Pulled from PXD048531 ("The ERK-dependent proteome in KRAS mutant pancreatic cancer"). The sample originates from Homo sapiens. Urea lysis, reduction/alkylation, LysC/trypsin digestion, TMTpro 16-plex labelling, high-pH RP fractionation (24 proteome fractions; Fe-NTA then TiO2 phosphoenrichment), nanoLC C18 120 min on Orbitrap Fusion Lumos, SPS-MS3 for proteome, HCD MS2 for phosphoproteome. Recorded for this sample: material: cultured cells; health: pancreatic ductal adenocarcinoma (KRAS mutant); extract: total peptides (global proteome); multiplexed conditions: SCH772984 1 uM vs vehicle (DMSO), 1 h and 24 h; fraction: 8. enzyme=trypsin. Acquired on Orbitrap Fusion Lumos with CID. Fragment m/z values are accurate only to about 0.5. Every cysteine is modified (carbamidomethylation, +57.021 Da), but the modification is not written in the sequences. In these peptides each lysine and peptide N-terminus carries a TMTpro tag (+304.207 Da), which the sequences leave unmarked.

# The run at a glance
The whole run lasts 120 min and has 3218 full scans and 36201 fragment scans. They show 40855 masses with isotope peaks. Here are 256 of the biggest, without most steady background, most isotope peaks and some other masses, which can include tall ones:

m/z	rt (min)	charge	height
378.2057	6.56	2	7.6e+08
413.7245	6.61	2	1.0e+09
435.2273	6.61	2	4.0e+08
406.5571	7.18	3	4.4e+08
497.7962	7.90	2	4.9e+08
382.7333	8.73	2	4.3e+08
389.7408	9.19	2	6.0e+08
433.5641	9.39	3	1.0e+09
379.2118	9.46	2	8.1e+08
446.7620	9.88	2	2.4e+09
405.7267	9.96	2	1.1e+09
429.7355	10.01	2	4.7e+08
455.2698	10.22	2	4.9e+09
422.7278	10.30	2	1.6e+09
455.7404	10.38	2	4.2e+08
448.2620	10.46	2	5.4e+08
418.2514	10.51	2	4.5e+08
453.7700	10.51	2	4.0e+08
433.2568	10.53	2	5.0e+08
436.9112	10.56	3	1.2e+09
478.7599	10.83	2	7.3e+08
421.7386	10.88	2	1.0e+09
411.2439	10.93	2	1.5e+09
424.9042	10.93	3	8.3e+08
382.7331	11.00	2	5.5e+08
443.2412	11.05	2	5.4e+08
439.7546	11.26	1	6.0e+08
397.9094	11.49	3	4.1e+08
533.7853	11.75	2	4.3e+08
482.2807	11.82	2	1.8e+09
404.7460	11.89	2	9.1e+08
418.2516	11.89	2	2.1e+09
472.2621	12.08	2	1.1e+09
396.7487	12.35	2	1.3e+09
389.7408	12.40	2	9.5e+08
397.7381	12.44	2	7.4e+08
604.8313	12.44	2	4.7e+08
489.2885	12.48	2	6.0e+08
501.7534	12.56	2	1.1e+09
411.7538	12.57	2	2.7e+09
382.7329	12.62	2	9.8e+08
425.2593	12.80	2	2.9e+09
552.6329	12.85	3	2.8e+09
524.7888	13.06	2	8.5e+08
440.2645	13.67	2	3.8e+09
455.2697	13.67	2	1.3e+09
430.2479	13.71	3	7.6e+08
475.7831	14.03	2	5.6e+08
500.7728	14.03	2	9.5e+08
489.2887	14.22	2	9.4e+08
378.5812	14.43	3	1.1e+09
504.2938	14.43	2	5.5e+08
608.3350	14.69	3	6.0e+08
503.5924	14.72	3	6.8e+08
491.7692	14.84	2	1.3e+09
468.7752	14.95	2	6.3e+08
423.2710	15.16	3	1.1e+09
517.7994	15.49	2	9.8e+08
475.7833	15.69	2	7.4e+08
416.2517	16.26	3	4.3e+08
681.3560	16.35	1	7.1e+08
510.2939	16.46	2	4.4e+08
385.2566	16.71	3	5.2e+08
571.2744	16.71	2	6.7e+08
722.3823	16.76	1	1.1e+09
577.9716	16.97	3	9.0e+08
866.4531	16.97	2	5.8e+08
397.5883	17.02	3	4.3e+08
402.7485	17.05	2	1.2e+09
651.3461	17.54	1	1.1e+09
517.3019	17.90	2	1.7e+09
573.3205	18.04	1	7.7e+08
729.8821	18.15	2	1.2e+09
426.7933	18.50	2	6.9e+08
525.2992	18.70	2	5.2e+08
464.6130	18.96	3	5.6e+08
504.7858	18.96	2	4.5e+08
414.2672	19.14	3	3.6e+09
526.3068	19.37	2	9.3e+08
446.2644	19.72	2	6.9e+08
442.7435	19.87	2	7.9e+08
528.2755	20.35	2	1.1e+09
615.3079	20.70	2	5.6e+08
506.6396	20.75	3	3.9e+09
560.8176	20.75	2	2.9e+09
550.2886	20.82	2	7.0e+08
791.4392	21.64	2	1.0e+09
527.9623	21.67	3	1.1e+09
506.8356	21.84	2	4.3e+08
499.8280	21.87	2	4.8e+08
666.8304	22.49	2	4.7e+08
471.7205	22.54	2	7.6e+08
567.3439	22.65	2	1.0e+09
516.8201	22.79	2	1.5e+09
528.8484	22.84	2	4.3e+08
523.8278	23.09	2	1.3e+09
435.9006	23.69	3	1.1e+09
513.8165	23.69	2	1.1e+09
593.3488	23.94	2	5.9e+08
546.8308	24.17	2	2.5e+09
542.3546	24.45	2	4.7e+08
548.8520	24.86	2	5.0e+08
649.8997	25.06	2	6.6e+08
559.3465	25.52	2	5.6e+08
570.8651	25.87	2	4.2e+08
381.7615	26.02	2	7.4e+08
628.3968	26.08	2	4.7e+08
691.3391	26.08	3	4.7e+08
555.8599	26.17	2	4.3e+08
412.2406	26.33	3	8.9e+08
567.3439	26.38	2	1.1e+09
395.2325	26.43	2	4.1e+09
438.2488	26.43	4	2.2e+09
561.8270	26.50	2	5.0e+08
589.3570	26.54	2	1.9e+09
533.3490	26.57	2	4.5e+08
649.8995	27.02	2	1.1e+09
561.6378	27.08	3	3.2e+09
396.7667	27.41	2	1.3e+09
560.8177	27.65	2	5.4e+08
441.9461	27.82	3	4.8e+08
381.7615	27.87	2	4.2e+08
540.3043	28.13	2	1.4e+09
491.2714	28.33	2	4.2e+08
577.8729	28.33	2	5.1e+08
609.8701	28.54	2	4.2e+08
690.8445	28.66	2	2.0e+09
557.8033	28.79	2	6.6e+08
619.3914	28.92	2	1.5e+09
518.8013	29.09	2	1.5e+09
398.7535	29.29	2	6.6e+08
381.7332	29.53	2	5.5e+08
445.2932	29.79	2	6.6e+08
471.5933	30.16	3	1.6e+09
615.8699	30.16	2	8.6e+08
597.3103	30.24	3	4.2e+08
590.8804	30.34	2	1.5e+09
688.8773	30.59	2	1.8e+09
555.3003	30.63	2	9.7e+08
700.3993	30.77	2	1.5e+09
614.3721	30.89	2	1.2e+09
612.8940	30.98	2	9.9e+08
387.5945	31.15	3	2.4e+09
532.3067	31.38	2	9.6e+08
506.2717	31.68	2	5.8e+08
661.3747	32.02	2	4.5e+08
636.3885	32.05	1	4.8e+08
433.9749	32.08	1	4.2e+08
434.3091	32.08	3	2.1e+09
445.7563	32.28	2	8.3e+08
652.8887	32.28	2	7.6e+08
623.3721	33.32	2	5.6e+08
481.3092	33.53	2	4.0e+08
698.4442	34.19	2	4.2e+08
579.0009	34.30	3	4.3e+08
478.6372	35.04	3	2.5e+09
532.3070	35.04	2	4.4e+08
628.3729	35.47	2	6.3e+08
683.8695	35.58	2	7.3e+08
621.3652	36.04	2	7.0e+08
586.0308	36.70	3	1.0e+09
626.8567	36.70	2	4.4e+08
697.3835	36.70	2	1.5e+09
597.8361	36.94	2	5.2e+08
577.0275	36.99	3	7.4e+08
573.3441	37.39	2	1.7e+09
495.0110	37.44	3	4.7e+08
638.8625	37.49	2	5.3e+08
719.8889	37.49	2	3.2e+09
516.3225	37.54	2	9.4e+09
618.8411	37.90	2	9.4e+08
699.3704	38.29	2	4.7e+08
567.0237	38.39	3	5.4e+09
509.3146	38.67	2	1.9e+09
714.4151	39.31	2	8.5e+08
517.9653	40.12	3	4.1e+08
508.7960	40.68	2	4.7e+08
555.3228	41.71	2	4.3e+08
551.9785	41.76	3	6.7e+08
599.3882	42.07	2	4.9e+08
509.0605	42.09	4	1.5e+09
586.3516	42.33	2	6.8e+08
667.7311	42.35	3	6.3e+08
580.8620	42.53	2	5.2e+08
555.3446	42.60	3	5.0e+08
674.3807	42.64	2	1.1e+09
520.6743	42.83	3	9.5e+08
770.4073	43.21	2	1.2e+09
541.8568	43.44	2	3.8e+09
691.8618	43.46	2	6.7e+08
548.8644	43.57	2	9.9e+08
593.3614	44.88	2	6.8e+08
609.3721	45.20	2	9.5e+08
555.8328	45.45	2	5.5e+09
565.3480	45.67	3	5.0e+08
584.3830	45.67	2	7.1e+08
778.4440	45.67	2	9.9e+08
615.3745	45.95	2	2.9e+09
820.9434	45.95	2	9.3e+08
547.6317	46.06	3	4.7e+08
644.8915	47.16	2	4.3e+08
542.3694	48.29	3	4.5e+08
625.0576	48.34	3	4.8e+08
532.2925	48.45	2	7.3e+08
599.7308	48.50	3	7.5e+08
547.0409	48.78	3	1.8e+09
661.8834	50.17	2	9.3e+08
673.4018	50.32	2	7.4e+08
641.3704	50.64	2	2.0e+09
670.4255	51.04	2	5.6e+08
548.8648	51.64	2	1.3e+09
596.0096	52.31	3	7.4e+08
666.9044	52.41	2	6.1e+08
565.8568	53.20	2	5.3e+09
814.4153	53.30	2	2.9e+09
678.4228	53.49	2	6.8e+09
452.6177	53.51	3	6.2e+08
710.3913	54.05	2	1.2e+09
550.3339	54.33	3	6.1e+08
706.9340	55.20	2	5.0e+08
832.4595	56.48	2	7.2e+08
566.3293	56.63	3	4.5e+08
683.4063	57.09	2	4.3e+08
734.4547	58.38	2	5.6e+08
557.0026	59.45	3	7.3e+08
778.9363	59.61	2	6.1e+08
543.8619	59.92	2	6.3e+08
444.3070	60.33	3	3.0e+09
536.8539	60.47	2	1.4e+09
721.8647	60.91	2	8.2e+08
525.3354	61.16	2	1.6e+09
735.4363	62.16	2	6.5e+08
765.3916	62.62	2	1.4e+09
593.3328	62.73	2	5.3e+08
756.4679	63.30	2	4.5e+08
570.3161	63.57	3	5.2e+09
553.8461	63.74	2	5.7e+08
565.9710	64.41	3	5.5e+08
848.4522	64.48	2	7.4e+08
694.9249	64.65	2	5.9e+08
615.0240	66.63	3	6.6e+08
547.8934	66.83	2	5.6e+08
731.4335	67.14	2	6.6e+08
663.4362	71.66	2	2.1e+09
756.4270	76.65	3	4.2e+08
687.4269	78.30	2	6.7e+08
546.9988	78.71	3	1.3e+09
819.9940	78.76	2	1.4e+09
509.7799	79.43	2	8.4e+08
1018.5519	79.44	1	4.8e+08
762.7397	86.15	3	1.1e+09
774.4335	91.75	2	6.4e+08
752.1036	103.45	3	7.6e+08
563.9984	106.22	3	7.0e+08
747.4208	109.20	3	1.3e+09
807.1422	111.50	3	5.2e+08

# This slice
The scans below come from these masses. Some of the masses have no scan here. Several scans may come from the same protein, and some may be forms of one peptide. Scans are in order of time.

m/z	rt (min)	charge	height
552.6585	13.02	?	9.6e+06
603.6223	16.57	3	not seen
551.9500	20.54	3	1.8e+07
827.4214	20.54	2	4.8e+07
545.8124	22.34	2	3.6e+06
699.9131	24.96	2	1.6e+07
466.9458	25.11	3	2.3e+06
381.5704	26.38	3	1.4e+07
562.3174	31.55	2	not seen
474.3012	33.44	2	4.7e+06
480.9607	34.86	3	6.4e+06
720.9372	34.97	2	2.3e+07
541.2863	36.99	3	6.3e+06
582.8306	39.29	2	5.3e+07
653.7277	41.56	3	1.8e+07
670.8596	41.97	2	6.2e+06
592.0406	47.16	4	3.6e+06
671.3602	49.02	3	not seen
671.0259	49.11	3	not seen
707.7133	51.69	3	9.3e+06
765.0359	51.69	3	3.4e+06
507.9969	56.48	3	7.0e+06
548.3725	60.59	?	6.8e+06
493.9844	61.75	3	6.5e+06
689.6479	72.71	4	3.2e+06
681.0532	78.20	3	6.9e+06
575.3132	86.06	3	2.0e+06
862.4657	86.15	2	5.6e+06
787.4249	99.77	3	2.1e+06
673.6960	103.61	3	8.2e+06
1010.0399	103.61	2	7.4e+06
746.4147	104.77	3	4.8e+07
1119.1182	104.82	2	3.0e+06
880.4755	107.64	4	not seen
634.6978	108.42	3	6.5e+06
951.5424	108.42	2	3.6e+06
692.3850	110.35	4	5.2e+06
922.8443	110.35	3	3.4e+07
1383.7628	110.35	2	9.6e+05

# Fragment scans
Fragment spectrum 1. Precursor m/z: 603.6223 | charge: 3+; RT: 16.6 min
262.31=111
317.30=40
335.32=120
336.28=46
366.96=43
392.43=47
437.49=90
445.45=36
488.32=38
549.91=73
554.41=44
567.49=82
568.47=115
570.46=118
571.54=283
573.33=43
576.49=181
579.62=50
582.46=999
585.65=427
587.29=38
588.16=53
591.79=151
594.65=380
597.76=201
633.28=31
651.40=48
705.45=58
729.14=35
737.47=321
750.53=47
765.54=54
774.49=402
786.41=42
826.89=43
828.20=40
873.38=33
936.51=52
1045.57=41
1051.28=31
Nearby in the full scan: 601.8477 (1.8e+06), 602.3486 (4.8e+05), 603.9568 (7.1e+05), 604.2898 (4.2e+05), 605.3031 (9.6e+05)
Top candidate: NMTVADSGTNHDSR (confidence 99%)
From: Periplakin (PPL, O60437)
Peaks accounted for:
* 262.31 = y2
* 437.49 = y8²⁺
* 582.46 = b9-H2O²⁺
* 591.79 = b9²⁺
* 597.76 = prec-H2O³⁺
* 651.40 = b3
* 750.53 = b4
* 765.54 = b12-H2O²⁺
* 774.49 = b12²⁺
* 786.41 = y7
* 873.38 = y8
* 936.51 = b6

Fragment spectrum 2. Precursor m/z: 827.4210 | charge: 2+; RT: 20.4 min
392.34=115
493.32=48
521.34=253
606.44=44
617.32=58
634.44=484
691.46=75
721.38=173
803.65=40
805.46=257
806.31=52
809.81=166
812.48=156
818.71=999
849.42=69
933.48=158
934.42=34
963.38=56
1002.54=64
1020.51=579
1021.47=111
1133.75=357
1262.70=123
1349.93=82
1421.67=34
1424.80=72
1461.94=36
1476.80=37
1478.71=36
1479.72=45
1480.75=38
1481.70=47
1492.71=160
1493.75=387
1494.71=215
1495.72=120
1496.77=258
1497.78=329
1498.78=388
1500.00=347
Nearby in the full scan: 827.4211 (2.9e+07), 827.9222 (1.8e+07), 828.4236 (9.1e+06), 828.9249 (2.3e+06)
Top candidate: SELGNQSPSTSSR (confidence 99%)
From: Torsin-1A-interacting protein 1 (TOR1AIP1, Q5JTV8)
Peaks accounted for:
* 392.34 = b1
* 493.32 = a2
* 521.34 = b2
* 606.44 = a3
* 617.32 = y6-NH3
* 634.44 = b3 or y6
* 691.46 = b4
* 721.38 = y7
* 805.46 = b5
* 806.31 = b5 iso1
* 818.71 = prec-H2O²⁺
* 849.42 = y8
* 933.48 = b6
* 934.42 = b6 iso1
* 963.38 = y9
* 1020.51 = y10
* 1021.47 = y10 iso1
* 1133.75 = y11
* 1262.70 = y12
* 1479.72 = b12
* 1480.75 = b12 iso1

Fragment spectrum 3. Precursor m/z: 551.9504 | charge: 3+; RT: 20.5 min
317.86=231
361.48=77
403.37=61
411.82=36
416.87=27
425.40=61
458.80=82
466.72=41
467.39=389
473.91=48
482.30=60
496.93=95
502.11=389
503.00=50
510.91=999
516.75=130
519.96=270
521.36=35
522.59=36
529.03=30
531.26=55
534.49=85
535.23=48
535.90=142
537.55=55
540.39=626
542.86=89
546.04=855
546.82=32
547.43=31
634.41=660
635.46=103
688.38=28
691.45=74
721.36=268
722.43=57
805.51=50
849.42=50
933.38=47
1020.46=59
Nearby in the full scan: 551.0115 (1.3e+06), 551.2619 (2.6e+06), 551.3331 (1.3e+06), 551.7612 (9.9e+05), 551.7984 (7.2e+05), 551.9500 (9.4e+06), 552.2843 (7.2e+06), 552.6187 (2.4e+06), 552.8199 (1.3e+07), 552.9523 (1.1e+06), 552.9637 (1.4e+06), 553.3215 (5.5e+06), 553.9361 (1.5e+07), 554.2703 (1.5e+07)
Same neutral mass as scan 2, at another charge and at about the same time. Recurring here: scan 2's b2, b4, b5, b6, y7 and y8.
Top candidate: SELGNQSPSTSSR (confidence 99%)
From: Torsin-1A-interacting protein 1 (TOR1AIP1, Q5JTV8)
Peaks accounted for:
* 317.86 = y6²⁺
* 361.48 = y7²⁺
* 425.40 = y8²⁺
* 467.39 = b6²⁺
* 482.30 = y9²⁺
* 510.91 = y10²⁺ or b7²⁺
* 521.36 = b2
* 546.04 = prec-H2O³⁺
* 634.41 = b3 or y6
* 691.45 = b4
* 721.36 = y7
* 722.43 = y7 iso1
* 805.51 = b5
* 849.42 = y8
* 933.38 = b6

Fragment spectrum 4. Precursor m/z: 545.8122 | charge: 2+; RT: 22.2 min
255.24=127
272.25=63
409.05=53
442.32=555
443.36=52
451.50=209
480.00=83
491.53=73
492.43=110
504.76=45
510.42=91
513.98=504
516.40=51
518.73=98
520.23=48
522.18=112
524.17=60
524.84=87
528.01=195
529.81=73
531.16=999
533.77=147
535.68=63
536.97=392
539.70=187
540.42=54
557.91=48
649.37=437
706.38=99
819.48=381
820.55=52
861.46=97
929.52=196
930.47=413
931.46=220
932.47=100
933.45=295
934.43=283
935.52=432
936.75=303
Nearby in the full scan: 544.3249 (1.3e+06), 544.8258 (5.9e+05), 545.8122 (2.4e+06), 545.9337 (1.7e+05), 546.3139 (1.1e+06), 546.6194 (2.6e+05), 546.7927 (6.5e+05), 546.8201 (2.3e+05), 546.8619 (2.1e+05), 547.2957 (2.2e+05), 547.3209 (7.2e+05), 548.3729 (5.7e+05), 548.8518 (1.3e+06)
Top candidate: GASEGLPR (confidence 90%)
From: Retinoic acid-induced protein 1 (RAI1, Q7Z5J4)
Peaks accounted for:
* 255.24 = y2-NH3
* 272.25 = y2
* 442.32 = y4
* 443.36 = y4 iso1
* 492.43 = a3
* 520.23 = b3
* 536.97 = prec-H2O²⁺
* 649.37 = b4
* 706.38 = b5
* 819.48 = b6
* 820.55 = b6 iso1

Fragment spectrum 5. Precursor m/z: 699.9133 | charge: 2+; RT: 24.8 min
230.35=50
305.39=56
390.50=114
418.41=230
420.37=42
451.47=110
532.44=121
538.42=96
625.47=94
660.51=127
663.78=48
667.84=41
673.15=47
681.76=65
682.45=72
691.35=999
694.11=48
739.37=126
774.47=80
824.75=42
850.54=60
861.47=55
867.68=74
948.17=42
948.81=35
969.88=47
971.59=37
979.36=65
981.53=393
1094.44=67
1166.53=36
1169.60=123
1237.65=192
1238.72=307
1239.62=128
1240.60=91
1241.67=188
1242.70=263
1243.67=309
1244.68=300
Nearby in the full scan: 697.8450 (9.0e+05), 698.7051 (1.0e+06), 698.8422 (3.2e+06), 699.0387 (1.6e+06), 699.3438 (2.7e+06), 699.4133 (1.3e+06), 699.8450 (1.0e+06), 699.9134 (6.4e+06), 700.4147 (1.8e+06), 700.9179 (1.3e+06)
Top candidate: INQNSSK (confidence 99%)
From: tRNA (guanine(6)-N(2))-methyltransferase THUMP3 (THUMPD3, Q9BV44)
Peaks accounted for:
* 390.50 = a1
* 418.41 = b1
* 451.47 = y1
* 532.44 = b2
* 538.42 = y2
* 625.47 = y3
* 660.51 = b3
* 691.35 = prec-H2O²⁺
* 739.37 = y4
* 774.47 = b4
* 850.54 = y5-NH3
* 861.47 = b5
* 867.68 = y5
* 981.53 = y6

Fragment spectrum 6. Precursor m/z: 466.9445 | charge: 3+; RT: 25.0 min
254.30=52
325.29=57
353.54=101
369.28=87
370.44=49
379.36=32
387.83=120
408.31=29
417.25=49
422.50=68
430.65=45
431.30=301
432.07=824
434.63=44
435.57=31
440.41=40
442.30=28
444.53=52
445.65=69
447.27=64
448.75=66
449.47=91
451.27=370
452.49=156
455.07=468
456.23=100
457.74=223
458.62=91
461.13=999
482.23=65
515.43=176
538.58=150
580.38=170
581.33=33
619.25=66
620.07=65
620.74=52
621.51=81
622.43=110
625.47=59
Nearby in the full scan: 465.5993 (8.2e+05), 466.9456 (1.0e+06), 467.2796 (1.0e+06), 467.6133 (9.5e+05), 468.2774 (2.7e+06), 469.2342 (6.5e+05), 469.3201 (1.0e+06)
Same neutral mass as scan 5, in a different charge state and at about the same time. Recurring here: that scan's y1, y2 and y3.
Top candidate: INQNSSK (confidence 98%)
From: tRNA (guanine(6)-N(2))-methyltransferase THUMP3 (THUMPD3, Q9BV44)
Peaks accounted for:
* 387.83 = b4²⁺
* 431.30 = b5²⁺
* 451.27 = y1
* 461.13 = prec-H2O³⁺
* 538.58 = y2
* 625.47 = y3

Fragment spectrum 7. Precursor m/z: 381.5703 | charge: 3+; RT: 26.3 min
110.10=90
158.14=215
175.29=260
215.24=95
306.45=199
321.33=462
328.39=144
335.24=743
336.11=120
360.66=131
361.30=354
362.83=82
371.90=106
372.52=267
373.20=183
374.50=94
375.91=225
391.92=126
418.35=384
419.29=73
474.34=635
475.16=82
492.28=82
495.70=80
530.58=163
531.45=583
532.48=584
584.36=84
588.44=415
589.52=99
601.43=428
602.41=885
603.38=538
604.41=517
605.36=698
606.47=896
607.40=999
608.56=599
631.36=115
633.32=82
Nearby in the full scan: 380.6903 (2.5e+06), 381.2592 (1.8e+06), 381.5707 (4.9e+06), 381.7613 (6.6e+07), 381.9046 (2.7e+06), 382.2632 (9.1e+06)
Top candidate: NLHLVSR (confidence 98%)
From: Tyrosine-protein kinase receptor UFO (AXL, P30530)
Peaks accounted for:
* 110.10 = imm. H
* 158.14 = y1-NH3
* 175.29 = y1
* 306.45 = y5²⁺
* 335.24 = b3²⁺
* 361.30 = y3
* 362.83 = y6²⁺
* 375.91 = prec-H2O³⁺
* 391.92 = b4²⁺
* 474.34 = y4
* 475.16 = y4 iso1
* 532.48 = b2

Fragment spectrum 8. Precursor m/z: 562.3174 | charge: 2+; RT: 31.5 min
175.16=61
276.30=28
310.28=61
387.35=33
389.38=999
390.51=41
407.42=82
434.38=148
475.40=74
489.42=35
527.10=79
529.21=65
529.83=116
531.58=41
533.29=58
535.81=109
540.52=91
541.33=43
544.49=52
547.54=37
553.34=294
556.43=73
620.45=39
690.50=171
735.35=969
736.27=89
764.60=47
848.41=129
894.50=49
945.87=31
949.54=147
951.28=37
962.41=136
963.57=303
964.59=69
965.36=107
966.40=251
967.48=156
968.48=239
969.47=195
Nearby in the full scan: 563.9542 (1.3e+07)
Top candidate: EVSDLTR (confidence 98%)
From: Periplakin (PPL, O60437)
Peaks accounted for:
* 175.16 = y1
* 276.30 = y2
* 389.38 = y3
* 390.51 = y3 iso1
* 434.38 = b1
* 533.29 = b2
* 553.34 = prec-H2O²⁺
* 620.45 = b3
* 690.50 = y6
* 735.35 = b4
* 736.27 = b4 iso1
* 848.41 = b5
* 949.54 = b6

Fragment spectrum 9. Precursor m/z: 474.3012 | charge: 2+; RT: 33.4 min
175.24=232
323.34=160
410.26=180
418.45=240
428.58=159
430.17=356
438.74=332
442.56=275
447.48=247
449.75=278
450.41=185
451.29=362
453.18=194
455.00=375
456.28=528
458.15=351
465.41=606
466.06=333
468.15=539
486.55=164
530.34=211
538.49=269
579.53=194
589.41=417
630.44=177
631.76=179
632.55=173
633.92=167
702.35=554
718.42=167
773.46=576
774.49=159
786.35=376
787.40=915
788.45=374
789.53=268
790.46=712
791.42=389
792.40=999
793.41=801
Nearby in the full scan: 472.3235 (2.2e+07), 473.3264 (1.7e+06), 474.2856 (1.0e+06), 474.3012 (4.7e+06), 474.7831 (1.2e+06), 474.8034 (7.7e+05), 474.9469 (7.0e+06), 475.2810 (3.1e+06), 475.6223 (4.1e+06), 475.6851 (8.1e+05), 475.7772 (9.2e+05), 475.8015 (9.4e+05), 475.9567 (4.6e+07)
Top candidate: unidentified

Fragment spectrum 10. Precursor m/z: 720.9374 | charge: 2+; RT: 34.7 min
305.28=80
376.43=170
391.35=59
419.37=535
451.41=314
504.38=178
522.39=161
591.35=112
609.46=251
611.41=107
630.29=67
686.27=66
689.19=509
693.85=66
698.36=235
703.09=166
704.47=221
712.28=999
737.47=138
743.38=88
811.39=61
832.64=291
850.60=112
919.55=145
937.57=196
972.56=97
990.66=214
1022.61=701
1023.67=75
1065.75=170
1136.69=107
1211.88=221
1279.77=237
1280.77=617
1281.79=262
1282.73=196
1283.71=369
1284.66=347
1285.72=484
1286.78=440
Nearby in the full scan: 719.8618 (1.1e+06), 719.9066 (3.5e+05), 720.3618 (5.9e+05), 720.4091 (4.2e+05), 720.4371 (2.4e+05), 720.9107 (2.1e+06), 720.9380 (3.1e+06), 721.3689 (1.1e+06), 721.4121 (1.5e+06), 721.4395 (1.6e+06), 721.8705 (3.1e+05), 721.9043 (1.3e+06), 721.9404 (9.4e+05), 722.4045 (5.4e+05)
Top candidate: AQSLQSAK (confidence 99%)
From: Periplakin (PPL, O60437)
Peaks accounted for:
* 376.43 = b1
* 451.41 = y1
* 504.38 = b2
* 522.39 = y2
* 591.35 = b3
* 609.46 = y3
* 704.47 = b4
* 712.28 = prec-H2O²⁺
* 737.47 = y4
* 832.64 = b5 or y5-H2O
* 850.60 = y5
* 919.55 = b6
* 937.57 = y6
* 972.56 = b7-H2O
* 990.66 = b7
* 1065.75 = y7

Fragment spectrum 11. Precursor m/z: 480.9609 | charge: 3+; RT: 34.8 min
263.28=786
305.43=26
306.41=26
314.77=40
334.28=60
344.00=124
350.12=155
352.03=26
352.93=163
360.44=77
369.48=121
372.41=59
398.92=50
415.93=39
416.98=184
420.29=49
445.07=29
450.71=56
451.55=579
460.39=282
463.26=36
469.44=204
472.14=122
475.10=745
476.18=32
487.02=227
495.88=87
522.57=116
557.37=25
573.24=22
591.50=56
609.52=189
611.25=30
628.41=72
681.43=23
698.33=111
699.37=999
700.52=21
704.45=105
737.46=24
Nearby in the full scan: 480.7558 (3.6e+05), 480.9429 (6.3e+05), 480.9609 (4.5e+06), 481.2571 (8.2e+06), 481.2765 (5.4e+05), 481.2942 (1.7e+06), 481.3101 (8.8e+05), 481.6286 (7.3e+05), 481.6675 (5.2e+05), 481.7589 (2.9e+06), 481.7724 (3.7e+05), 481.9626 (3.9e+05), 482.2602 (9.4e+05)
Same neutral mass as scan 10, in a different charge state and at about the same time. Recurring here: that scan's b4, y1, y2, y3 and y4.
Top candidate: AQSLQSAK (confidence 99%)
From: Periplakin (PPL, O60437)
Peaks accounted for:
* 344.00 = b4-H2O²⁺
* 352.93 = b4²⁺
* 369.48 = y4²⁺
* 416.98 = b5²⁺ or y5-H2O²⁺
* 451.55 = y1
* 460.39 = b6²⁺ or y6-H2O²⁺
* 469.44 = y6²⁺
* 475.10 = prec-H2O³⁺
* 487.02 = b7-H2O²⁺
* 495.88 = b7²⁺
* 522.57 = y2
* 609.52 = y3
* 704.45 = b4
* 737.46 = y4

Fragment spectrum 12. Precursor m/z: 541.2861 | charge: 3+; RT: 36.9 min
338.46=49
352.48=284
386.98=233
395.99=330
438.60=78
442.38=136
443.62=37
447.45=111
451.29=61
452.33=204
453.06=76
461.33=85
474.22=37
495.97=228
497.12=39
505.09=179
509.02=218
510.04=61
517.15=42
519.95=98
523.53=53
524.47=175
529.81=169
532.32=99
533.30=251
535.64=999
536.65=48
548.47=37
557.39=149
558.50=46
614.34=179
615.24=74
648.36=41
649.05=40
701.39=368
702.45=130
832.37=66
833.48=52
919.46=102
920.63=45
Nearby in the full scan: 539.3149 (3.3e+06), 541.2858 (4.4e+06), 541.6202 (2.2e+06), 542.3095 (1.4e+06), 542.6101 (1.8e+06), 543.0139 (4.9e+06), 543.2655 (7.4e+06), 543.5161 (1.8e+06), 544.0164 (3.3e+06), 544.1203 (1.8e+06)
Top candidate: HFNSMSGPATLR (confidence 99%)
From: Acyl-coenzyme A thioesterase 9, mitochondrial (ACOT9, Q9Y305)
Peaks accounted for:
* 352.48 = b3²⁺
* 395.99 = b4²⁺
* 451.29 = y9-H2O²⁺
* 461.33 = b5²⁺
* 495.97 = b6-H2O²⁺
* 505.09 = b6²⁺
* 524.47 = b7-H2O²⁺
* 533.30 = b7²⁺
* 535.64 = prec-H2O³⁺
* 557.39 = y5
* 558.50 = y5 iso1
* 614.34 = y6
* 615.24 = y6 iso1
* 701.39 = y7
* 702.45 = y7 iso1
* 832.37 = y8
* 919.46 = y9
* 920.63 = y9 iso1

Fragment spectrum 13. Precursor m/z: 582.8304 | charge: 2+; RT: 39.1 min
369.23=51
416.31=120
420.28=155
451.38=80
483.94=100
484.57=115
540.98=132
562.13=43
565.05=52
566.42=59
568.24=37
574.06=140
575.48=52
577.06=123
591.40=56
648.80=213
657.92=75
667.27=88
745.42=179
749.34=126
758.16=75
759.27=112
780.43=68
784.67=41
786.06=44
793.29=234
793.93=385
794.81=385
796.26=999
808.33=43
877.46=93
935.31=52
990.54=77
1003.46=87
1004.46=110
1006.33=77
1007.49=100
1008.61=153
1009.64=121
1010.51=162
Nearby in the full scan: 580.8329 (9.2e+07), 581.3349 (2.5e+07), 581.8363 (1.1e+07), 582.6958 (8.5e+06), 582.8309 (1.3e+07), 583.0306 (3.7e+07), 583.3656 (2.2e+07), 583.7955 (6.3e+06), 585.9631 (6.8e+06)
Top candidate: DSLEQLR (confidence 85%) or DTVEGIAR (confidence 5%)
More than one sequence is compatible with the scan.
From: Antiviral innate immune response effector IFIT1 (IFIT1, P09914)
Peaks accounted for, taking the likeliest candidate:
* 416.31 = y3
* 420.28 = b1
* 574.06 = prec-H2O²⁺
* 745.42 = y6
* 749.34 = b4
* 877.46 = b5
* 990.54 = b6

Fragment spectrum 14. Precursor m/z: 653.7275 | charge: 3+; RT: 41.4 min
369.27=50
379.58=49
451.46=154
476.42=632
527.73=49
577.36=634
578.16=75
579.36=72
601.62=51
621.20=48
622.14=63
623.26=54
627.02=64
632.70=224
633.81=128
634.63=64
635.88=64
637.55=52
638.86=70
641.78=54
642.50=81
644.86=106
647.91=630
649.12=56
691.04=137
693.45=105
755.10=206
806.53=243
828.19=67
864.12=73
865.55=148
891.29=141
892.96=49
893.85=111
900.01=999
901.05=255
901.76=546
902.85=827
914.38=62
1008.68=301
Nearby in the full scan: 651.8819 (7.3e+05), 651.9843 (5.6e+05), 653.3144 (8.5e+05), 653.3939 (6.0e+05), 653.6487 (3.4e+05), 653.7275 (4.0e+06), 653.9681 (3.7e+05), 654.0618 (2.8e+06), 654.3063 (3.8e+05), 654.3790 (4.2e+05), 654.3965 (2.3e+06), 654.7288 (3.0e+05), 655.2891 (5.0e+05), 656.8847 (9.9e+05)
Top candidate: KVDSDLNQK (confidence 99%)
From: Periplakin (PPL, O60437)
Peaks accounted for:
* 369.27 = b1²⁺
* 451.46 = y1
* 476.42 = b3²⁺
* 577.36 = b5²⁺
* 647.91 = prec-H2O³⁺
* 691.04 = b7²⁺
* 693.45 = y3
* 755.10 = b8²⁺
* 806.53 = y4
* 1008.68 = y6

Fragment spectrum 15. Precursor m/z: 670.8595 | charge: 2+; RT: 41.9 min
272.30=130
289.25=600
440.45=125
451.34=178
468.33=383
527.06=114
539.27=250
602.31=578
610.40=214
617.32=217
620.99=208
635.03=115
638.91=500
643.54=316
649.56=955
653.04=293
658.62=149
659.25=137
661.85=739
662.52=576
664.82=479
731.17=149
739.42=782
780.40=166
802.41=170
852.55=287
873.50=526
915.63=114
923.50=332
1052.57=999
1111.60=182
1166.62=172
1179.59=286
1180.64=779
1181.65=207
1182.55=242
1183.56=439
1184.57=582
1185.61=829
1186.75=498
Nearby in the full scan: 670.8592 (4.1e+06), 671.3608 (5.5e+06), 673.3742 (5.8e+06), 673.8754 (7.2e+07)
Top candidate: YAAELAENR (confidence 99%)
From: Receptor-type tyrosine-protein phosphatase eta (PTPRJ, Q12913)
Peaks accounted for:
* 289.25 = y2
* 440.45 = a1
* 468.33 = b1
* 539.27 = b2
* 602.31 = y5
* 610.40 = b3
* 661.85 = prec-H2O²⁺
* 739.42 = b4
* 802.41 = y7
* 852.55 = b5
* 873.50 = y8
* 923.50 = b6
* 1052.57 = b7
* 1166.62 = b8

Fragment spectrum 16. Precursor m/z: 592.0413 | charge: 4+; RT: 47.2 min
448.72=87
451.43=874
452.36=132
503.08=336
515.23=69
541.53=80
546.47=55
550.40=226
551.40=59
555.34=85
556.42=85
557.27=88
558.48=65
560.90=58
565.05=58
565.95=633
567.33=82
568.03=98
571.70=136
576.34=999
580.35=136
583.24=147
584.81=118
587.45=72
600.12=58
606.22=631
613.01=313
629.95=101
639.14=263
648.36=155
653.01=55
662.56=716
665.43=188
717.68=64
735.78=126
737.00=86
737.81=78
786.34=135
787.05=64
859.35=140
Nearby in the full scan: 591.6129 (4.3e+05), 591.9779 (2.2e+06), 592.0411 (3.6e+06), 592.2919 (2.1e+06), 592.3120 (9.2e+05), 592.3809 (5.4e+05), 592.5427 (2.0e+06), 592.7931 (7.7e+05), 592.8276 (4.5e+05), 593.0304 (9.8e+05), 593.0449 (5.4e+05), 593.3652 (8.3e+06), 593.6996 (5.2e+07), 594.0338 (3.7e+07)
Top candidate: YM(+15.99)EDYHQFHEDVK (confidence 99%)
From: Periplakin (PPL, O60437)
Peaks accounted for:
* 448.72 = y8³⁺
* 451.43 = y1
* 452.36 = y1 iso1
* 503.08 = y9³⁺
* 541.53 = y10³⁺
* 550.40 = y2
* 551.40 = y2 iso1
* 580.35 = b6²⁺
* 606.22 = b11³⁺
* 639.14 = b12³⁺
* 648.36 = y3-NH3
* 665.43 = y3
* 786.34 = b9²⁺
* 859.35 = b4

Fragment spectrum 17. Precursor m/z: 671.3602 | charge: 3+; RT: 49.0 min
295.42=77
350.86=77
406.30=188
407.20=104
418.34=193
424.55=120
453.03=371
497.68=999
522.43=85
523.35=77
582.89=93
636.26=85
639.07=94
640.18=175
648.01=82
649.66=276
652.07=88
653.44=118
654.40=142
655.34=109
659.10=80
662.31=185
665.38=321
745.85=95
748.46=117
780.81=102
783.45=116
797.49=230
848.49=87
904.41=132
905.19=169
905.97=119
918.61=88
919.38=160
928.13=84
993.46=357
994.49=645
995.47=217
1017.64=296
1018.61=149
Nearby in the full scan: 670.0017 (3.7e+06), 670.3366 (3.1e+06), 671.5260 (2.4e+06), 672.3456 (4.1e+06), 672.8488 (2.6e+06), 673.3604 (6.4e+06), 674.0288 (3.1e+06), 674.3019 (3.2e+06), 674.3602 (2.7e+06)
Top candidate: TPSQEGLPLEHVAGDR as its M+2 isotope (confidence 90%)
From: tRNA (uracil-5-)-methyltransferase homolog A (TRMT2A, Q8IZ69)
Peaks accounted for:
* 406.30 = b1
* 418.34 = y4
* 453.03 = b6²⁺
* 497.68 = y9²⁺
* 654.40 = y6
* 783.45 = y7
* 904.41 = b6
* 918.61 = b15²⁺
* 993.46 = y9
* 1017.64 = b7
* 1018.61 = b7 iso1

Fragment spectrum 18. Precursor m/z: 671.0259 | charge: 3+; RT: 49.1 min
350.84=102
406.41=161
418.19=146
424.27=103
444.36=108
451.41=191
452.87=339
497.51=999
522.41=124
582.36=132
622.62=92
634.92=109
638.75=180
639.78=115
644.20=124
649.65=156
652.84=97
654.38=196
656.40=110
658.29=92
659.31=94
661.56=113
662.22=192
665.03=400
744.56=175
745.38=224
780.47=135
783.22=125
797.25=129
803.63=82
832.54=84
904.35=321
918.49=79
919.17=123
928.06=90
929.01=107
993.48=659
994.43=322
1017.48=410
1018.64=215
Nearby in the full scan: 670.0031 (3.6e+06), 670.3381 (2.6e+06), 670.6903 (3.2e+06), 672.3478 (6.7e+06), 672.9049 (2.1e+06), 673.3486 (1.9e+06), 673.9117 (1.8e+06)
Top candidate: TPSQEGLPLEHVAGDR as its M+1 isotope (confidence 99%)
From: tRNA (uracil-5-)-methyltransferase homolog A (TRMT2A, Q8IZ69)
Peaks accounted for:
* 406.41 = b1
* 418.19 = y4
* 452.87 = b6²⁺
* 497.51 = y9²⁺
* 582.36 = y11²⁺
* 654.38 = y6
* 665.03 = prec-H2O³⁺
* 783.22 = y7
* 797.25 = b12²⁺
* 832.54 = b13²⁺
* 904.35 = b6
* 918.49 = b15²⁺
* 993.48 = y9
* 994.43 = y9 iso1
* 1017.48 = b7
* 1018.64 = b7 iso1

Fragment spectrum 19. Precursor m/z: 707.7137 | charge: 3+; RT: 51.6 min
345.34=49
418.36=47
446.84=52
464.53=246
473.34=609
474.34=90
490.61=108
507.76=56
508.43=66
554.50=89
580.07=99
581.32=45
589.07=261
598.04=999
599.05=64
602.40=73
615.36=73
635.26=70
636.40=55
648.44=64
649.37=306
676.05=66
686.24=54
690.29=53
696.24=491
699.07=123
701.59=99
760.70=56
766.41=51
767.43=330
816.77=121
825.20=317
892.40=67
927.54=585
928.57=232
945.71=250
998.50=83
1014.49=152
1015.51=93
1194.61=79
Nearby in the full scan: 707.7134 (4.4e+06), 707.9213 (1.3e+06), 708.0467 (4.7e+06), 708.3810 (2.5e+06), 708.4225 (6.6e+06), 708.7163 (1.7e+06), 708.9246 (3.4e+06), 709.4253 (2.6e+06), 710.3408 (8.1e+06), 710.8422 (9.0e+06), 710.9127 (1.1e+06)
Top candidate: PAPPPQSQSPEVEQLGR (confidence 90%)
From: Nuclear pore complex protein Nup98-Nup96 (NUP98, P52948)
Peaks accounted for:
* 345.34 = y3
* 446.84 = b6²⁺
* 464.53 = y8²⁺
* 473.34 = y4 or b2
* 490.61 = b7²⁺
* 507.76 = y9²⁺
* 554.50 = b8²⁺
* 589.07 = b9-H2O²⁺
* 598.04 = b9²⁺
* 602.40 = y5
* 615.36 = y11²⁺
* 649.37 = b4-H2O
* 701.59 = y6
* 760.70 = b12²⁺
* 767.43 = y14-H2O²⁺
* 825.20 = y15²⁺ or b13²⁺
* 927.54 = y8
* 928.57 = y8 iso1
* 945.71 = b15²⁺
* 1014.49 = y9
* 1015.51 = y9 iso1
* 1194.61 = b9

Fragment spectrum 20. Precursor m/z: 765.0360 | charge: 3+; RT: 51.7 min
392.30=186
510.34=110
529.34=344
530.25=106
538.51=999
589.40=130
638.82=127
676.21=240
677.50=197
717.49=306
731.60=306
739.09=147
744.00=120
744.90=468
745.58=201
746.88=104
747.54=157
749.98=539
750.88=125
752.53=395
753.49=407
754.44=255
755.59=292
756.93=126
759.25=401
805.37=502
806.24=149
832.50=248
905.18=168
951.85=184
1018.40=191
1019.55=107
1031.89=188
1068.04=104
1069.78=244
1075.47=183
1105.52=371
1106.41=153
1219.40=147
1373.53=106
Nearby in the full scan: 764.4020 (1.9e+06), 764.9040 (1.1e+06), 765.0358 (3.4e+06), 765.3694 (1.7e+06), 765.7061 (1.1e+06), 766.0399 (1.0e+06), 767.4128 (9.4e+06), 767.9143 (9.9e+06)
Top candidate: VNAQDNELSNVEFHCGR (confidence 99%)
From: tRNA (uracil-5-)-methyltransferase homolog A (TRMT2A, Q8IZ69)
Peaks accounted for:
* 392.30 = y3
* 529.34 = y4
* 530.25 = y4 iso1
* 538.51 = b7²⁺
* 589.40 = b3
* 638.82 = b9²⁺
* 676.21 = y5
* 717.49 = b4
* 731.60 = y12²⁺
* 744.90 = b11²⁺
* 759.25 = prec-H2O³⁺
* 805.37 = y6
* 806.24 = y6 iso1
* 832.50 = b5
* 951.85 = b14²⁺
* 1018.40 = y8
* 1019.55 = y8 iso1
* 1031.89 = b15²⁺
* 1075.47 = b7
* 1105.52 = y9
* 1106.41 = y9 iso1

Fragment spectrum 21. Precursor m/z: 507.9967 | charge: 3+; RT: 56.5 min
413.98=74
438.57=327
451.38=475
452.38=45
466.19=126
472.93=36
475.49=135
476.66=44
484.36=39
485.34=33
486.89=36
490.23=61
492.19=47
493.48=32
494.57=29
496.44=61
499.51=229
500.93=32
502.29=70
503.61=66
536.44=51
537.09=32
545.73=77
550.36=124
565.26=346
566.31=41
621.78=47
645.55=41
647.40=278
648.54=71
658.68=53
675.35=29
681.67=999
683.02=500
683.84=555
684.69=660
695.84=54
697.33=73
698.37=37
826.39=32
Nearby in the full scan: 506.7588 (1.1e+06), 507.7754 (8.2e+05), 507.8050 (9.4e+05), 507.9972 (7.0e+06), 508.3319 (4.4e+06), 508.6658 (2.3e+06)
Top candidate: GIPFRPVK (confidence 90%)
From: tRNA (uracil-5-)-methyltransferase homolog A (TRMT2A, Q8IZ69)
Peaks accounted for:
* 438.57 = b5²⁺
* 451.38 = y1
* 452.38 = y1 iso1
* 475.49 = b2
* 476.66 = b2 iso1
* 550.36 = y2
* 647.40 = y3
* 648.54 = y3 iso1

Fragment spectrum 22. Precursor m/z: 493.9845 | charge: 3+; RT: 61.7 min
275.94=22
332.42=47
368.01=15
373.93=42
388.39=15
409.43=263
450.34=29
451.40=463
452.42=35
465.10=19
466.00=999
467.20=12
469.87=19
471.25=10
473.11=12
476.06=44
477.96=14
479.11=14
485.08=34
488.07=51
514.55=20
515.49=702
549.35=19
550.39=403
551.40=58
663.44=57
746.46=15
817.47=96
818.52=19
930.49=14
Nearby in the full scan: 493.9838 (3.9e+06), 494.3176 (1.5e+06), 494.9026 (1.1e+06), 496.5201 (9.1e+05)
Top candidate: LEQAAIVK (confidence 99%)
From: Peptidyl-prolyl cis-trans isomerase FKBP5 (FKBP5, Q13451)
Peaks accounted for:
* 275.94 = y2²⁺
* 332.42 = y3²⁺
* 373.93 = b4²⁺
* 409.43 = b5²⁺
* 451.40 = y1
* 452.42 = y1 iso1
* 466.00 = b6²⁺
* 488.07 = prec-H2O³⁺
* 515.49 = b7²⁺
* 550.39 = y2
* 551.40 = y2 iso1
* 663.44 = y3
* 746.46 = b4
* 817.47 = b5
* 818.52 = b5 iso1

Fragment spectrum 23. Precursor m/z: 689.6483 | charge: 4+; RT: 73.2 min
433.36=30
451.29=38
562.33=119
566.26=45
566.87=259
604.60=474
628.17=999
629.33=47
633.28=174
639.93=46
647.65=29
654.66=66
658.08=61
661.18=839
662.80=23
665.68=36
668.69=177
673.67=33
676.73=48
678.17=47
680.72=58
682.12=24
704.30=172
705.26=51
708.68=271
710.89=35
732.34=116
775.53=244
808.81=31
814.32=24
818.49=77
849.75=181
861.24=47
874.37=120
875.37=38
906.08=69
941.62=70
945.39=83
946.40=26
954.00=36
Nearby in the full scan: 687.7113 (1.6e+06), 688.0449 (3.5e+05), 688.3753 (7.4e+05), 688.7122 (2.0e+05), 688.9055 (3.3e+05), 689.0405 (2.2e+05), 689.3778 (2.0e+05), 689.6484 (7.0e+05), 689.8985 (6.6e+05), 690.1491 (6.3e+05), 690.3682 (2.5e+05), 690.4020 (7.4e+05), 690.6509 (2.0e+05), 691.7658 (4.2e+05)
Top candidate: KPPARPSAAAAAIAVAAAEEER (confidence 99%)
From: U3 small nucleolar RNA-associated protein 18 homolog (UTP18, Q9Y5J1)
Peaks accounted for:
* 433.36 = y3
* 562.33 = y4
* 566.87 = b12³⁺
* 604.60 = b13³⁺
* 628.17 = b14³⁺ or b6²⁺
* 633.28 = y5
* 661.18 = b15³⁺
* 704.30 = y6
* 705.26 = y6 iso1
* 708.68 = b17³⁺
* 732.34 = b18³⁺
* 775.53 = y7 or b19³⁺
* 849.75 = b12²⁺
* 874.37 = y8
* 875.37 = y8 iso1
* 906.08 = b13²⁺
* 941.62 = b14²⁺
* 945.39 = y9
* 946.40 = y9 iso1

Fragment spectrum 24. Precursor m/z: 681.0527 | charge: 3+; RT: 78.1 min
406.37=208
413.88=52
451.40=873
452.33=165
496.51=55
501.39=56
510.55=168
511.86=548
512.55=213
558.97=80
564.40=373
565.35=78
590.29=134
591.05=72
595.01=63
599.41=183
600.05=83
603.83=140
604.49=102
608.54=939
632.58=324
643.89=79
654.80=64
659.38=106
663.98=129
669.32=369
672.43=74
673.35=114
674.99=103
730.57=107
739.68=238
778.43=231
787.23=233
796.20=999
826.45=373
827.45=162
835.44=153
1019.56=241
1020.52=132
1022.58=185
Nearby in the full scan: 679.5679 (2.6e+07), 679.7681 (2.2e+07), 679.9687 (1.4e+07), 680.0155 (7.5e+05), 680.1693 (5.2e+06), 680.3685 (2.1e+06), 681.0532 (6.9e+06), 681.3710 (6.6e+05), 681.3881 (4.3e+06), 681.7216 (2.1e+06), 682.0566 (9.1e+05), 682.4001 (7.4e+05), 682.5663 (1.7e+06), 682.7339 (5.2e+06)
Top candidate: TPSSTGPSPVFDIK (confidence 99%)
From: Receptor-type tyrosine-protein phosphatase eta (PTPRJ, Q12913)
Peaks accounted for:
* 406.37 = b1
* 413.88 = y4²⁺
* 451.40 = y1
* 452.33 = y1 iso1
* 501.39 = b8-H2O²⁺
* 510.55 = b8²⁺
* 511.86 = y6²⁺
* 558.97 = b9²⁺
* 564.40 = y2
* 565.35 = y2 iso1
* 590.29 = b3
* 595.01 = y8-H2O²⁺
* 599.41 = b10-H2O²⁺
* 603.83 = y8²⁺
* 608.54 = b10²⁺
* 632.58 = y9²⁺
* 659.38 = b4-H2O
* 730.57 = b12-H2O²⁺
* 739.68 = b12²⁺
* 778.43 = b5
* 796.20 = b13²⁺
* 826.45 = y4
* 827.45 = y4 iso1
* 835.44 = b6
* 1019.56 = b8
* 1020.52 = b8 iso1
* 1022.58 = y6

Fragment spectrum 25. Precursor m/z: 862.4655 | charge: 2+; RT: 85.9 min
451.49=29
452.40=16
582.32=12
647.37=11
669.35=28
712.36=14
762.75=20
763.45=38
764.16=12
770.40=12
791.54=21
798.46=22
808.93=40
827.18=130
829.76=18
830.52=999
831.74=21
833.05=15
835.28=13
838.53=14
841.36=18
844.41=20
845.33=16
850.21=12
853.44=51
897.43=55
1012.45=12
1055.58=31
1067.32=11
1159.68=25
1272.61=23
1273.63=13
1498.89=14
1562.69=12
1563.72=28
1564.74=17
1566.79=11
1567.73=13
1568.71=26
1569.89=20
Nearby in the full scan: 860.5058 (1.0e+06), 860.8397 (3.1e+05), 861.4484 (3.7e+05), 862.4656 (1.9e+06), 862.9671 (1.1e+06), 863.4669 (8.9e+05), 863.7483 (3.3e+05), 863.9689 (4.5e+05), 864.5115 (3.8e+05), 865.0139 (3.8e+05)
Top candidate: M(+15.99)IFDVESMK (confidence 99%)
From: Poly [ADP-ribose] polymerase 1 (PARP1, P09874)
Peaks accounted for:
* 451.49 = y1
* 669.35 = y3
* 798.46 = y4
* 827.18 = b4
* 853.44 = prec-H2O²⁺
* 897.43 = y5
* 1055.58 = b6
* 1159.68 = y7
* 1272.61 = y8

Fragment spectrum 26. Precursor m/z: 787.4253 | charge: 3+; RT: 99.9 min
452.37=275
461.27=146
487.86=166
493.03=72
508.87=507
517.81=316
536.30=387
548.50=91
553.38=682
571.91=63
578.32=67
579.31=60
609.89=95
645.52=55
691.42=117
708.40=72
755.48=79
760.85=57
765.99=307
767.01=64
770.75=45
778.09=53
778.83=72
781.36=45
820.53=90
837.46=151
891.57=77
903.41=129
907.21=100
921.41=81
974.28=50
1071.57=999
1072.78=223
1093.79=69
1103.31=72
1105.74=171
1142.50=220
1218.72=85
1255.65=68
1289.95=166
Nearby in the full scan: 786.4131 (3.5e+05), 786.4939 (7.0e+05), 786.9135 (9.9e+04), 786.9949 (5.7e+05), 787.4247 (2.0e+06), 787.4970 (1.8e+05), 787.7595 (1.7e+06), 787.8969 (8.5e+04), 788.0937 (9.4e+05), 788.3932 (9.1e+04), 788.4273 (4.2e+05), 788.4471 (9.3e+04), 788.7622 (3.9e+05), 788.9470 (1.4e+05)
Top candidate: CLLETLALAPHEEYIQR (confidence 99%)
From: Protein O-mannosyl-transferase TMTC3 (TMTC3, Q6ZXV5)
Peaks accounted for:
* 461.27 = b5²⁺
* 487.86 = y7²⁺
* 517.81 = b6²⁺
* 536.30 = y8²⁺
* 553.38 = b7²⁺
* 571.91 = y9²⁺
* 578.32 = b2
* 609.89 = b8²⁺
* 645.52 = b9²⁺
* 691.42 = b3
* 708.40 = y5
* 820.53 = b4
* 837.46 = y6
* 891.57 = b13²⁺
* 921.41 = b5
* 1071.57 = y8
* 1093.79 = b16²⁺
* 1105.74 = b7
* 1142.50 = y9
* 1218.72 = b8
* 1255.65 = y10

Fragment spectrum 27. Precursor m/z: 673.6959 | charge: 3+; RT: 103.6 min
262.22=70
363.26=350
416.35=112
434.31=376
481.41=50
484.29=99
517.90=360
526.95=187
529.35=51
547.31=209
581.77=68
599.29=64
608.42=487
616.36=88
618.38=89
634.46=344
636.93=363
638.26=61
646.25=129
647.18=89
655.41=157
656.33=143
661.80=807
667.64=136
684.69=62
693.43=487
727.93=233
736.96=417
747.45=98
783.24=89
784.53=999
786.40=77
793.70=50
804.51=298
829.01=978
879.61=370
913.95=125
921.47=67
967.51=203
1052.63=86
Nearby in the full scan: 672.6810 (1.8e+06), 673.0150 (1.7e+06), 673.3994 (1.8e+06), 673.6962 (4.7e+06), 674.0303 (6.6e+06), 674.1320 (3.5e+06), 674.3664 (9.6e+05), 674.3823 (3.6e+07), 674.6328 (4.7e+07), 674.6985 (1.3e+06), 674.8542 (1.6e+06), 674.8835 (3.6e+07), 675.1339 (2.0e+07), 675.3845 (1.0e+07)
Top candidate: FVDEGSLYGLSIATSR (confidence 99%)
From: U3 small nucleolar RNA-associated protein 18 homolog (UTP18, Q9Y5J1)
Peaks accounted for:
* 262.22 = y2
* 363.26 = y3
* 416.35 = y4-H2O
* 434.31 = y4
* 484.29 = y9²⁺
* 526.95 = b7²⁺
* 529.35 = y5-H2O
* 547.31 = y5
* 599.29 = b8-H2O²⁺
* 608.42 = b8²⁺
* 616.36 = y6-H2O
* 634.46 = y6
* 636.93 = b9²⁺
* 684.69 = b10-H2O²⁺
* 693.43 = b10²⁺
* 727.93 = b11-H2O²⁺
* 736.96 = b11²⁺
* 747.45 = y7
* 784.53 = y15²⁺
* 786.40 = y8-H2O
* 793.70 = b12²⁺
* 804.51 = y8
* 829.01 = b13²⁺
* 879.61 = b14²⁺
* 913.95 = b15-H2O²⁺
* 921.47 = b6-H2O
* 967.51 = y9
* 1052.63 = b7

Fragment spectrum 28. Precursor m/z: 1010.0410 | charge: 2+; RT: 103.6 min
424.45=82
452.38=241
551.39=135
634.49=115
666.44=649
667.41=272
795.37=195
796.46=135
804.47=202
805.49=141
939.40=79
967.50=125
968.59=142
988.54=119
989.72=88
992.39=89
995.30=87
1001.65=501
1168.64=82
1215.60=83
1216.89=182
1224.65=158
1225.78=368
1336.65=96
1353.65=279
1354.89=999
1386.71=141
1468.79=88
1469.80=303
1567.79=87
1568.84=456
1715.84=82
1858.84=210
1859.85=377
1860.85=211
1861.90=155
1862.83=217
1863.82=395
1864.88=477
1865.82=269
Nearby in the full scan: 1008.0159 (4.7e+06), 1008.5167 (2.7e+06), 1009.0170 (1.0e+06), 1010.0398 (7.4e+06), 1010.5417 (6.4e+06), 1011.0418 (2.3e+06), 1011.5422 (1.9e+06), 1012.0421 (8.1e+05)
Same neutral mass as scan 27, in a different charge state and at about the same time. Recurring here: scan 27's y6, y8 and y9.
Top candidate: FVDEGSLYGLSIATSR (confidence 99%)
From: U3 small nucleolar RNA-associated protein 18 homolog (UTP18, Q9Y5J1)
Peaks accounted for:
* 424.45 = a1
* 452.38 = b1
* 551.39 = b2
* 634.49 = y6
* 666.44 = b3
* 667.41 = b3 iso1
* 795.37 = b4
* 804.47 = y8
* 939.40 = b6
* 967.50 = y9
* 1215.60 = b8
* 1224.65 = y12
* 1336.65 = y13-NH3
* 1353.65 = y13
* 1468.79 = y14
* 1567.79 = y15

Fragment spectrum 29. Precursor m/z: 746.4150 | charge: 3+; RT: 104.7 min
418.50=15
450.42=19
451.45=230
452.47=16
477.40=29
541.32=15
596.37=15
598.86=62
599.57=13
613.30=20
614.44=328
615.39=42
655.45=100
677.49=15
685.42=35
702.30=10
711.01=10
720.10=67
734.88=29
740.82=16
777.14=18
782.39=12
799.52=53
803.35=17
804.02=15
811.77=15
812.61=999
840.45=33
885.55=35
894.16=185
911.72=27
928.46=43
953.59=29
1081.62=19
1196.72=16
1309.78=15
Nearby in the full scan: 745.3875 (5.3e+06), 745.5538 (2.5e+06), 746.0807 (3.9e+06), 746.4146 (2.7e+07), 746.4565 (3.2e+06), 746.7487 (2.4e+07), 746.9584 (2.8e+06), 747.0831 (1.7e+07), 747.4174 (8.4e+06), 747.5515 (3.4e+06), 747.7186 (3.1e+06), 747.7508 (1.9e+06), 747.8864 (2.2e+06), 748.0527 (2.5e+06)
Top candidate: ITSAYLQDIENAYK (confidence 99%)
From: NADH dehydrogenase [ubiquinone] 1 alpha subcomplex subunit 10, mitochondrial (NDUFA10, O95299)
Peaks accounted for:
* 451.45 = y1
* 452.47 = y1 iso1
* 477.40 = b6²⁺
* 598.86 = b8²⁺
* 614.44 = y2
* 615.39 = y2 iso1
* 655.45 = b9²⁺
* 677.49 = b4
* 685.42 = y3
* 720.10 = b10²⁺
* 799.52 = y4
* 812.61 = b12²⁺
* 840.45 = b5
* 894.16 = b13²⁺
* 928.46 = y5
* 953.59 = b6
* 1081.62 = b7
* 1196.72 = b8
* 1309.78 = b9

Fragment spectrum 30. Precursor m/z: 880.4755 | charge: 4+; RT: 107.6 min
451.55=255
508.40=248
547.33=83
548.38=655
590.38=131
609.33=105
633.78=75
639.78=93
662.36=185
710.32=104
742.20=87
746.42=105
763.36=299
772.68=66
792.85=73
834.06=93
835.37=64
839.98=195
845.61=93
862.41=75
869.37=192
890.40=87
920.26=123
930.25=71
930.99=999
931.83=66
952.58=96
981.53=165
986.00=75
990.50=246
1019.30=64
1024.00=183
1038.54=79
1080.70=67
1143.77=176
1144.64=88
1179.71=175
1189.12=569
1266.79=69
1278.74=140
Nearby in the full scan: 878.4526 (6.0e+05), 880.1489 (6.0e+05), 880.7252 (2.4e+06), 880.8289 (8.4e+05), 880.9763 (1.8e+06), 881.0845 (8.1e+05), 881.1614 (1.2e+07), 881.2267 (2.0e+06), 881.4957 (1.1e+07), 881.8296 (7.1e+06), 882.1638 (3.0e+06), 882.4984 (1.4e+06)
Top candidate: AEIQVGLQPGQGEQLLASEPSWWTTGK (confidence 90%)
From: Damage-control phosphatase ARMT1 (ARMT1, Q9H993)
Peaks accounted for:
* 451.55 = y1
* 508.40 = y2
* 590.38 = a3
* 609.33 = y3
* 633.78 = y8²⁺
* 710.32 = y4
* 742.20 = y10²⁺ or b12²⁺
* 746.42 = b4
* 834.06 = y12²⁺
* 845.61 = b5
* 890.40 = y13²⁺
* 1038.54 = y16-H2O²⁺
* 1143.77 = b8
* 1144.64 = b8 iso1
* 1179.71 = y19-H2O²⁺
* 1266.79 = y8

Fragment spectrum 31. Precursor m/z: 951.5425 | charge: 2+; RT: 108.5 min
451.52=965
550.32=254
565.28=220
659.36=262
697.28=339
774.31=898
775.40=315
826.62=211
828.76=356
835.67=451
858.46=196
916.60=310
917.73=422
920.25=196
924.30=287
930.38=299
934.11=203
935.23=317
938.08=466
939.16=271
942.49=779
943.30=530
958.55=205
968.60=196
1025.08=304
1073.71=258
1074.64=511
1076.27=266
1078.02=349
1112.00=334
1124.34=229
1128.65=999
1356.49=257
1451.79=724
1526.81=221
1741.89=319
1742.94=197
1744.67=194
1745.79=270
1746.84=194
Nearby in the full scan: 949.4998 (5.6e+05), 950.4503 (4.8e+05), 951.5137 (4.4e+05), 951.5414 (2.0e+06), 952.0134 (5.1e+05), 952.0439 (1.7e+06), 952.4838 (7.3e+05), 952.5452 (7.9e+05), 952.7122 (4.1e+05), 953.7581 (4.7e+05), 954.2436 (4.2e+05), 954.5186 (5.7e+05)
Top candidate: AGLIDWNMFVK (confidence 99%)
From: Periplakin (PPL, O60437)
Peaks accounted for:
* 451.52 = y1
* 550.32 = y2
* 565.28 = y6²⁺
* 659.36 = b4
* 697.28 = y3
* 774.31 = b5
* 775.40 = b5 iso1
* 828.76 = y4
* 1074.64 = b7
* 1128.65 = y6
* 1356.49 = y8
* 1451.79 = b10
* 1526.81 = y10

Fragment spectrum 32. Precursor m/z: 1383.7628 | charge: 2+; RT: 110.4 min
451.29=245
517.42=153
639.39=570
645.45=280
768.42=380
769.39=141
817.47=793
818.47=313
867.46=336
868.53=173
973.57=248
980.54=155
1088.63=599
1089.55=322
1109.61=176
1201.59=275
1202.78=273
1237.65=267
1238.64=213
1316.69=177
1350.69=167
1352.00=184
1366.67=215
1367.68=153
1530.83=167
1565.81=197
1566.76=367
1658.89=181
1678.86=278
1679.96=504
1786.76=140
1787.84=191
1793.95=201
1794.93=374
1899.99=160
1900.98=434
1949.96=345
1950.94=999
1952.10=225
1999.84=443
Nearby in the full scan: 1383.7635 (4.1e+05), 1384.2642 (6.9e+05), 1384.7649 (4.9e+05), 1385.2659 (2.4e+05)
Top candidate: VIQGDGVDINTLQEIVEGMK (confidence 99%)
From: Nicotinamide phosphoribosyltransferase (NAMPT, P43490)
Peaks accounted for:
* 451.29 = y1
* 517.42 = b2
* 639.39 = y3
* 645.45 = b3
* 768.42 = y4
* 769.39 = y4 iso1
* 817.47 = b5
* 818.47 = b5 iso1
* 867.46 = y5
* 868.53 = y5 iso1
* 973.57 = b7
* 980.54 = y6
* 1088.63 = b8
* 1089.55 = b8 iso1
* 1109.61 = y7
* 1201.59 = b9
* 1237.65 = y8
* 1238.64 = y8 iso1
* 1350.69 = y9
* 1565.81 = y11
* 1678.86 = y12
* 1793.95 = y13
* 1899.99 = b15
* 1949.96 = y15

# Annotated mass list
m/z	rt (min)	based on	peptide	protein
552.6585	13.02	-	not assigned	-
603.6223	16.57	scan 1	NMTVADSGTNHDSR	PPL
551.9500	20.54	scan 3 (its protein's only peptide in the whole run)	SELGNQSPSTSSR	TOR1AIP1 (rests on one peptide)
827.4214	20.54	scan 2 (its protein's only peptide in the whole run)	SELGNQSPSTSSR	TOR1AIP1 (rests on one peptide)
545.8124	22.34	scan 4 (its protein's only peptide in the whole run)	GASEGLPR	RAI1 (rests on one peptide)
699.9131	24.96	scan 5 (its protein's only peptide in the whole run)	INQNSSK	THUMPD3 (rests on one peptide)
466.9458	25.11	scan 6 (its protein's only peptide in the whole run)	INQNSSK	THUMPD3 (rests on one peptide)
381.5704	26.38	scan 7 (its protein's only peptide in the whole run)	NLHLVSR	AXL (rests on one peptide)
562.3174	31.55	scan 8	EVSDLTR	PPL
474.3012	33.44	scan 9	not assigned	-
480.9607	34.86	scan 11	AQSLQSAK	PPL
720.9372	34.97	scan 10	AQSLQSAK	PPL
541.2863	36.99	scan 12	HFNSMSGPATLR	ACOT9
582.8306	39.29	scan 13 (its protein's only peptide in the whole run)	DSLEQLR	IFIT1 (rests on one peptide)
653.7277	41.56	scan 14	KVDSDLNQK	PPL
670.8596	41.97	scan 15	YAAELAENR	PTPRJ
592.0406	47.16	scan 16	YM(+15.99)EDYHQFHEDVK	PPL
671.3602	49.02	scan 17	TPSQEGLPLEHVAGDR as its M+2 isotope	TRMT2A
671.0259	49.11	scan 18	TPSQEGLPLEHVAGDR as its M+1 isotope	TRMT2A
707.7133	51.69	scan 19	PAPPPQSQSPEVEQLGR	NUP98
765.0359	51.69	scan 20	VNAQDNELSNVEFHCGR	TRMT2A
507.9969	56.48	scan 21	GIPFRPVK	TRMT2A
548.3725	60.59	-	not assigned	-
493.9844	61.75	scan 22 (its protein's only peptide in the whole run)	LEQAAIVK	FKBP5 (rests on one peptide)
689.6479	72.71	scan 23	KPPARPSAAAAAIAVAAAEEER	UTP18
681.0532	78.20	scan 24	TPSSTGPSPVFDIK	PTPRJ
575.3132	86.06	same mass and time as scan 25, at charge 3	M(+15.99)IFDVESMK	PARP1
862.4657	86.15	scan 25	M(+15.99)IFDVESMK	PARP1
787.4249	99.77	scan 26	CLLETLALAPHEEYIQR	TMTC3
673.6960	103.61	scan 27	FVDEGSLYGLSIATSR	UTP18
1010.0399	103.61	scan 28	FVDEGSLYGLSIATSR	UTP18
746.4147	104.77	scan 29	ITSAYLQDIENAYK	NDUFA10
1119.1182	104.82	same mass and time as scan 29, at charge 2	ITSAYLQDIENAYK	NDUFA10
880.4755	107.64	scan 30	AEIQVGLQPGQGEQLLASEPSWWTTGK	ARMT1
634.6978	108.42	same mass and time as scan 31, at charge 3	AGLIDWNMFVK	PPL
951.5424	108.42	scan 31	AGLIDWNMFVK	PPL
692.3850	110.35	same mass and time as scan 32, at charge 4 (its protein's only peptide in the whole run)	VIQGDGVDINTLQEIVEGMK	NAMPT (rests on one peptide)
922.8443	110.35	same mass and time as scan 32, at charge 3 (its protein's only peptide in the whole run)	VIQGDGVDINTLQEIVEGMK	NAMPT (rests on one peptide)
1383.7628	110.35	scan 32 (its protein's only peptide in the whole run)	VIQGDGVDINTLQEIVEGMK	NAMPT (rests on one peptide)

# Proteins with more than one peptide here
- Scans 1, 8, 10, 11, 14, 16 and 31: 6 peptides of Periplakin (PPL, O60437). These scans cover residues 318-330, 338-346, 722-729, 1129-1135, 1598-1611 and 1677-1687 of its 1756 residues.
- Scans 15 and 24: 2 peptides of Receptor-type tyrosine-protein phosphatase eta (PTPRJ, Q12913). These scans cover residues 113-126 and 1058-1066 of its 1337 residues.
- Scans 17, 18, 20 and 21: 3 peptides of tRNA (uracil-5-)-methyltransferase homolog A (TRMT2A, Q8IZ69). These scans cover residues 376-391, 472-488 and 560-567 of its 625 residues.
- Scans 23, 27 and 28: 2 peptides of U3 small nucleolar RNA-associated protein 18 homolog (UTP18, Q9Y5J1). These scans cover residues 49-70 and 420-435 of its 556 residues.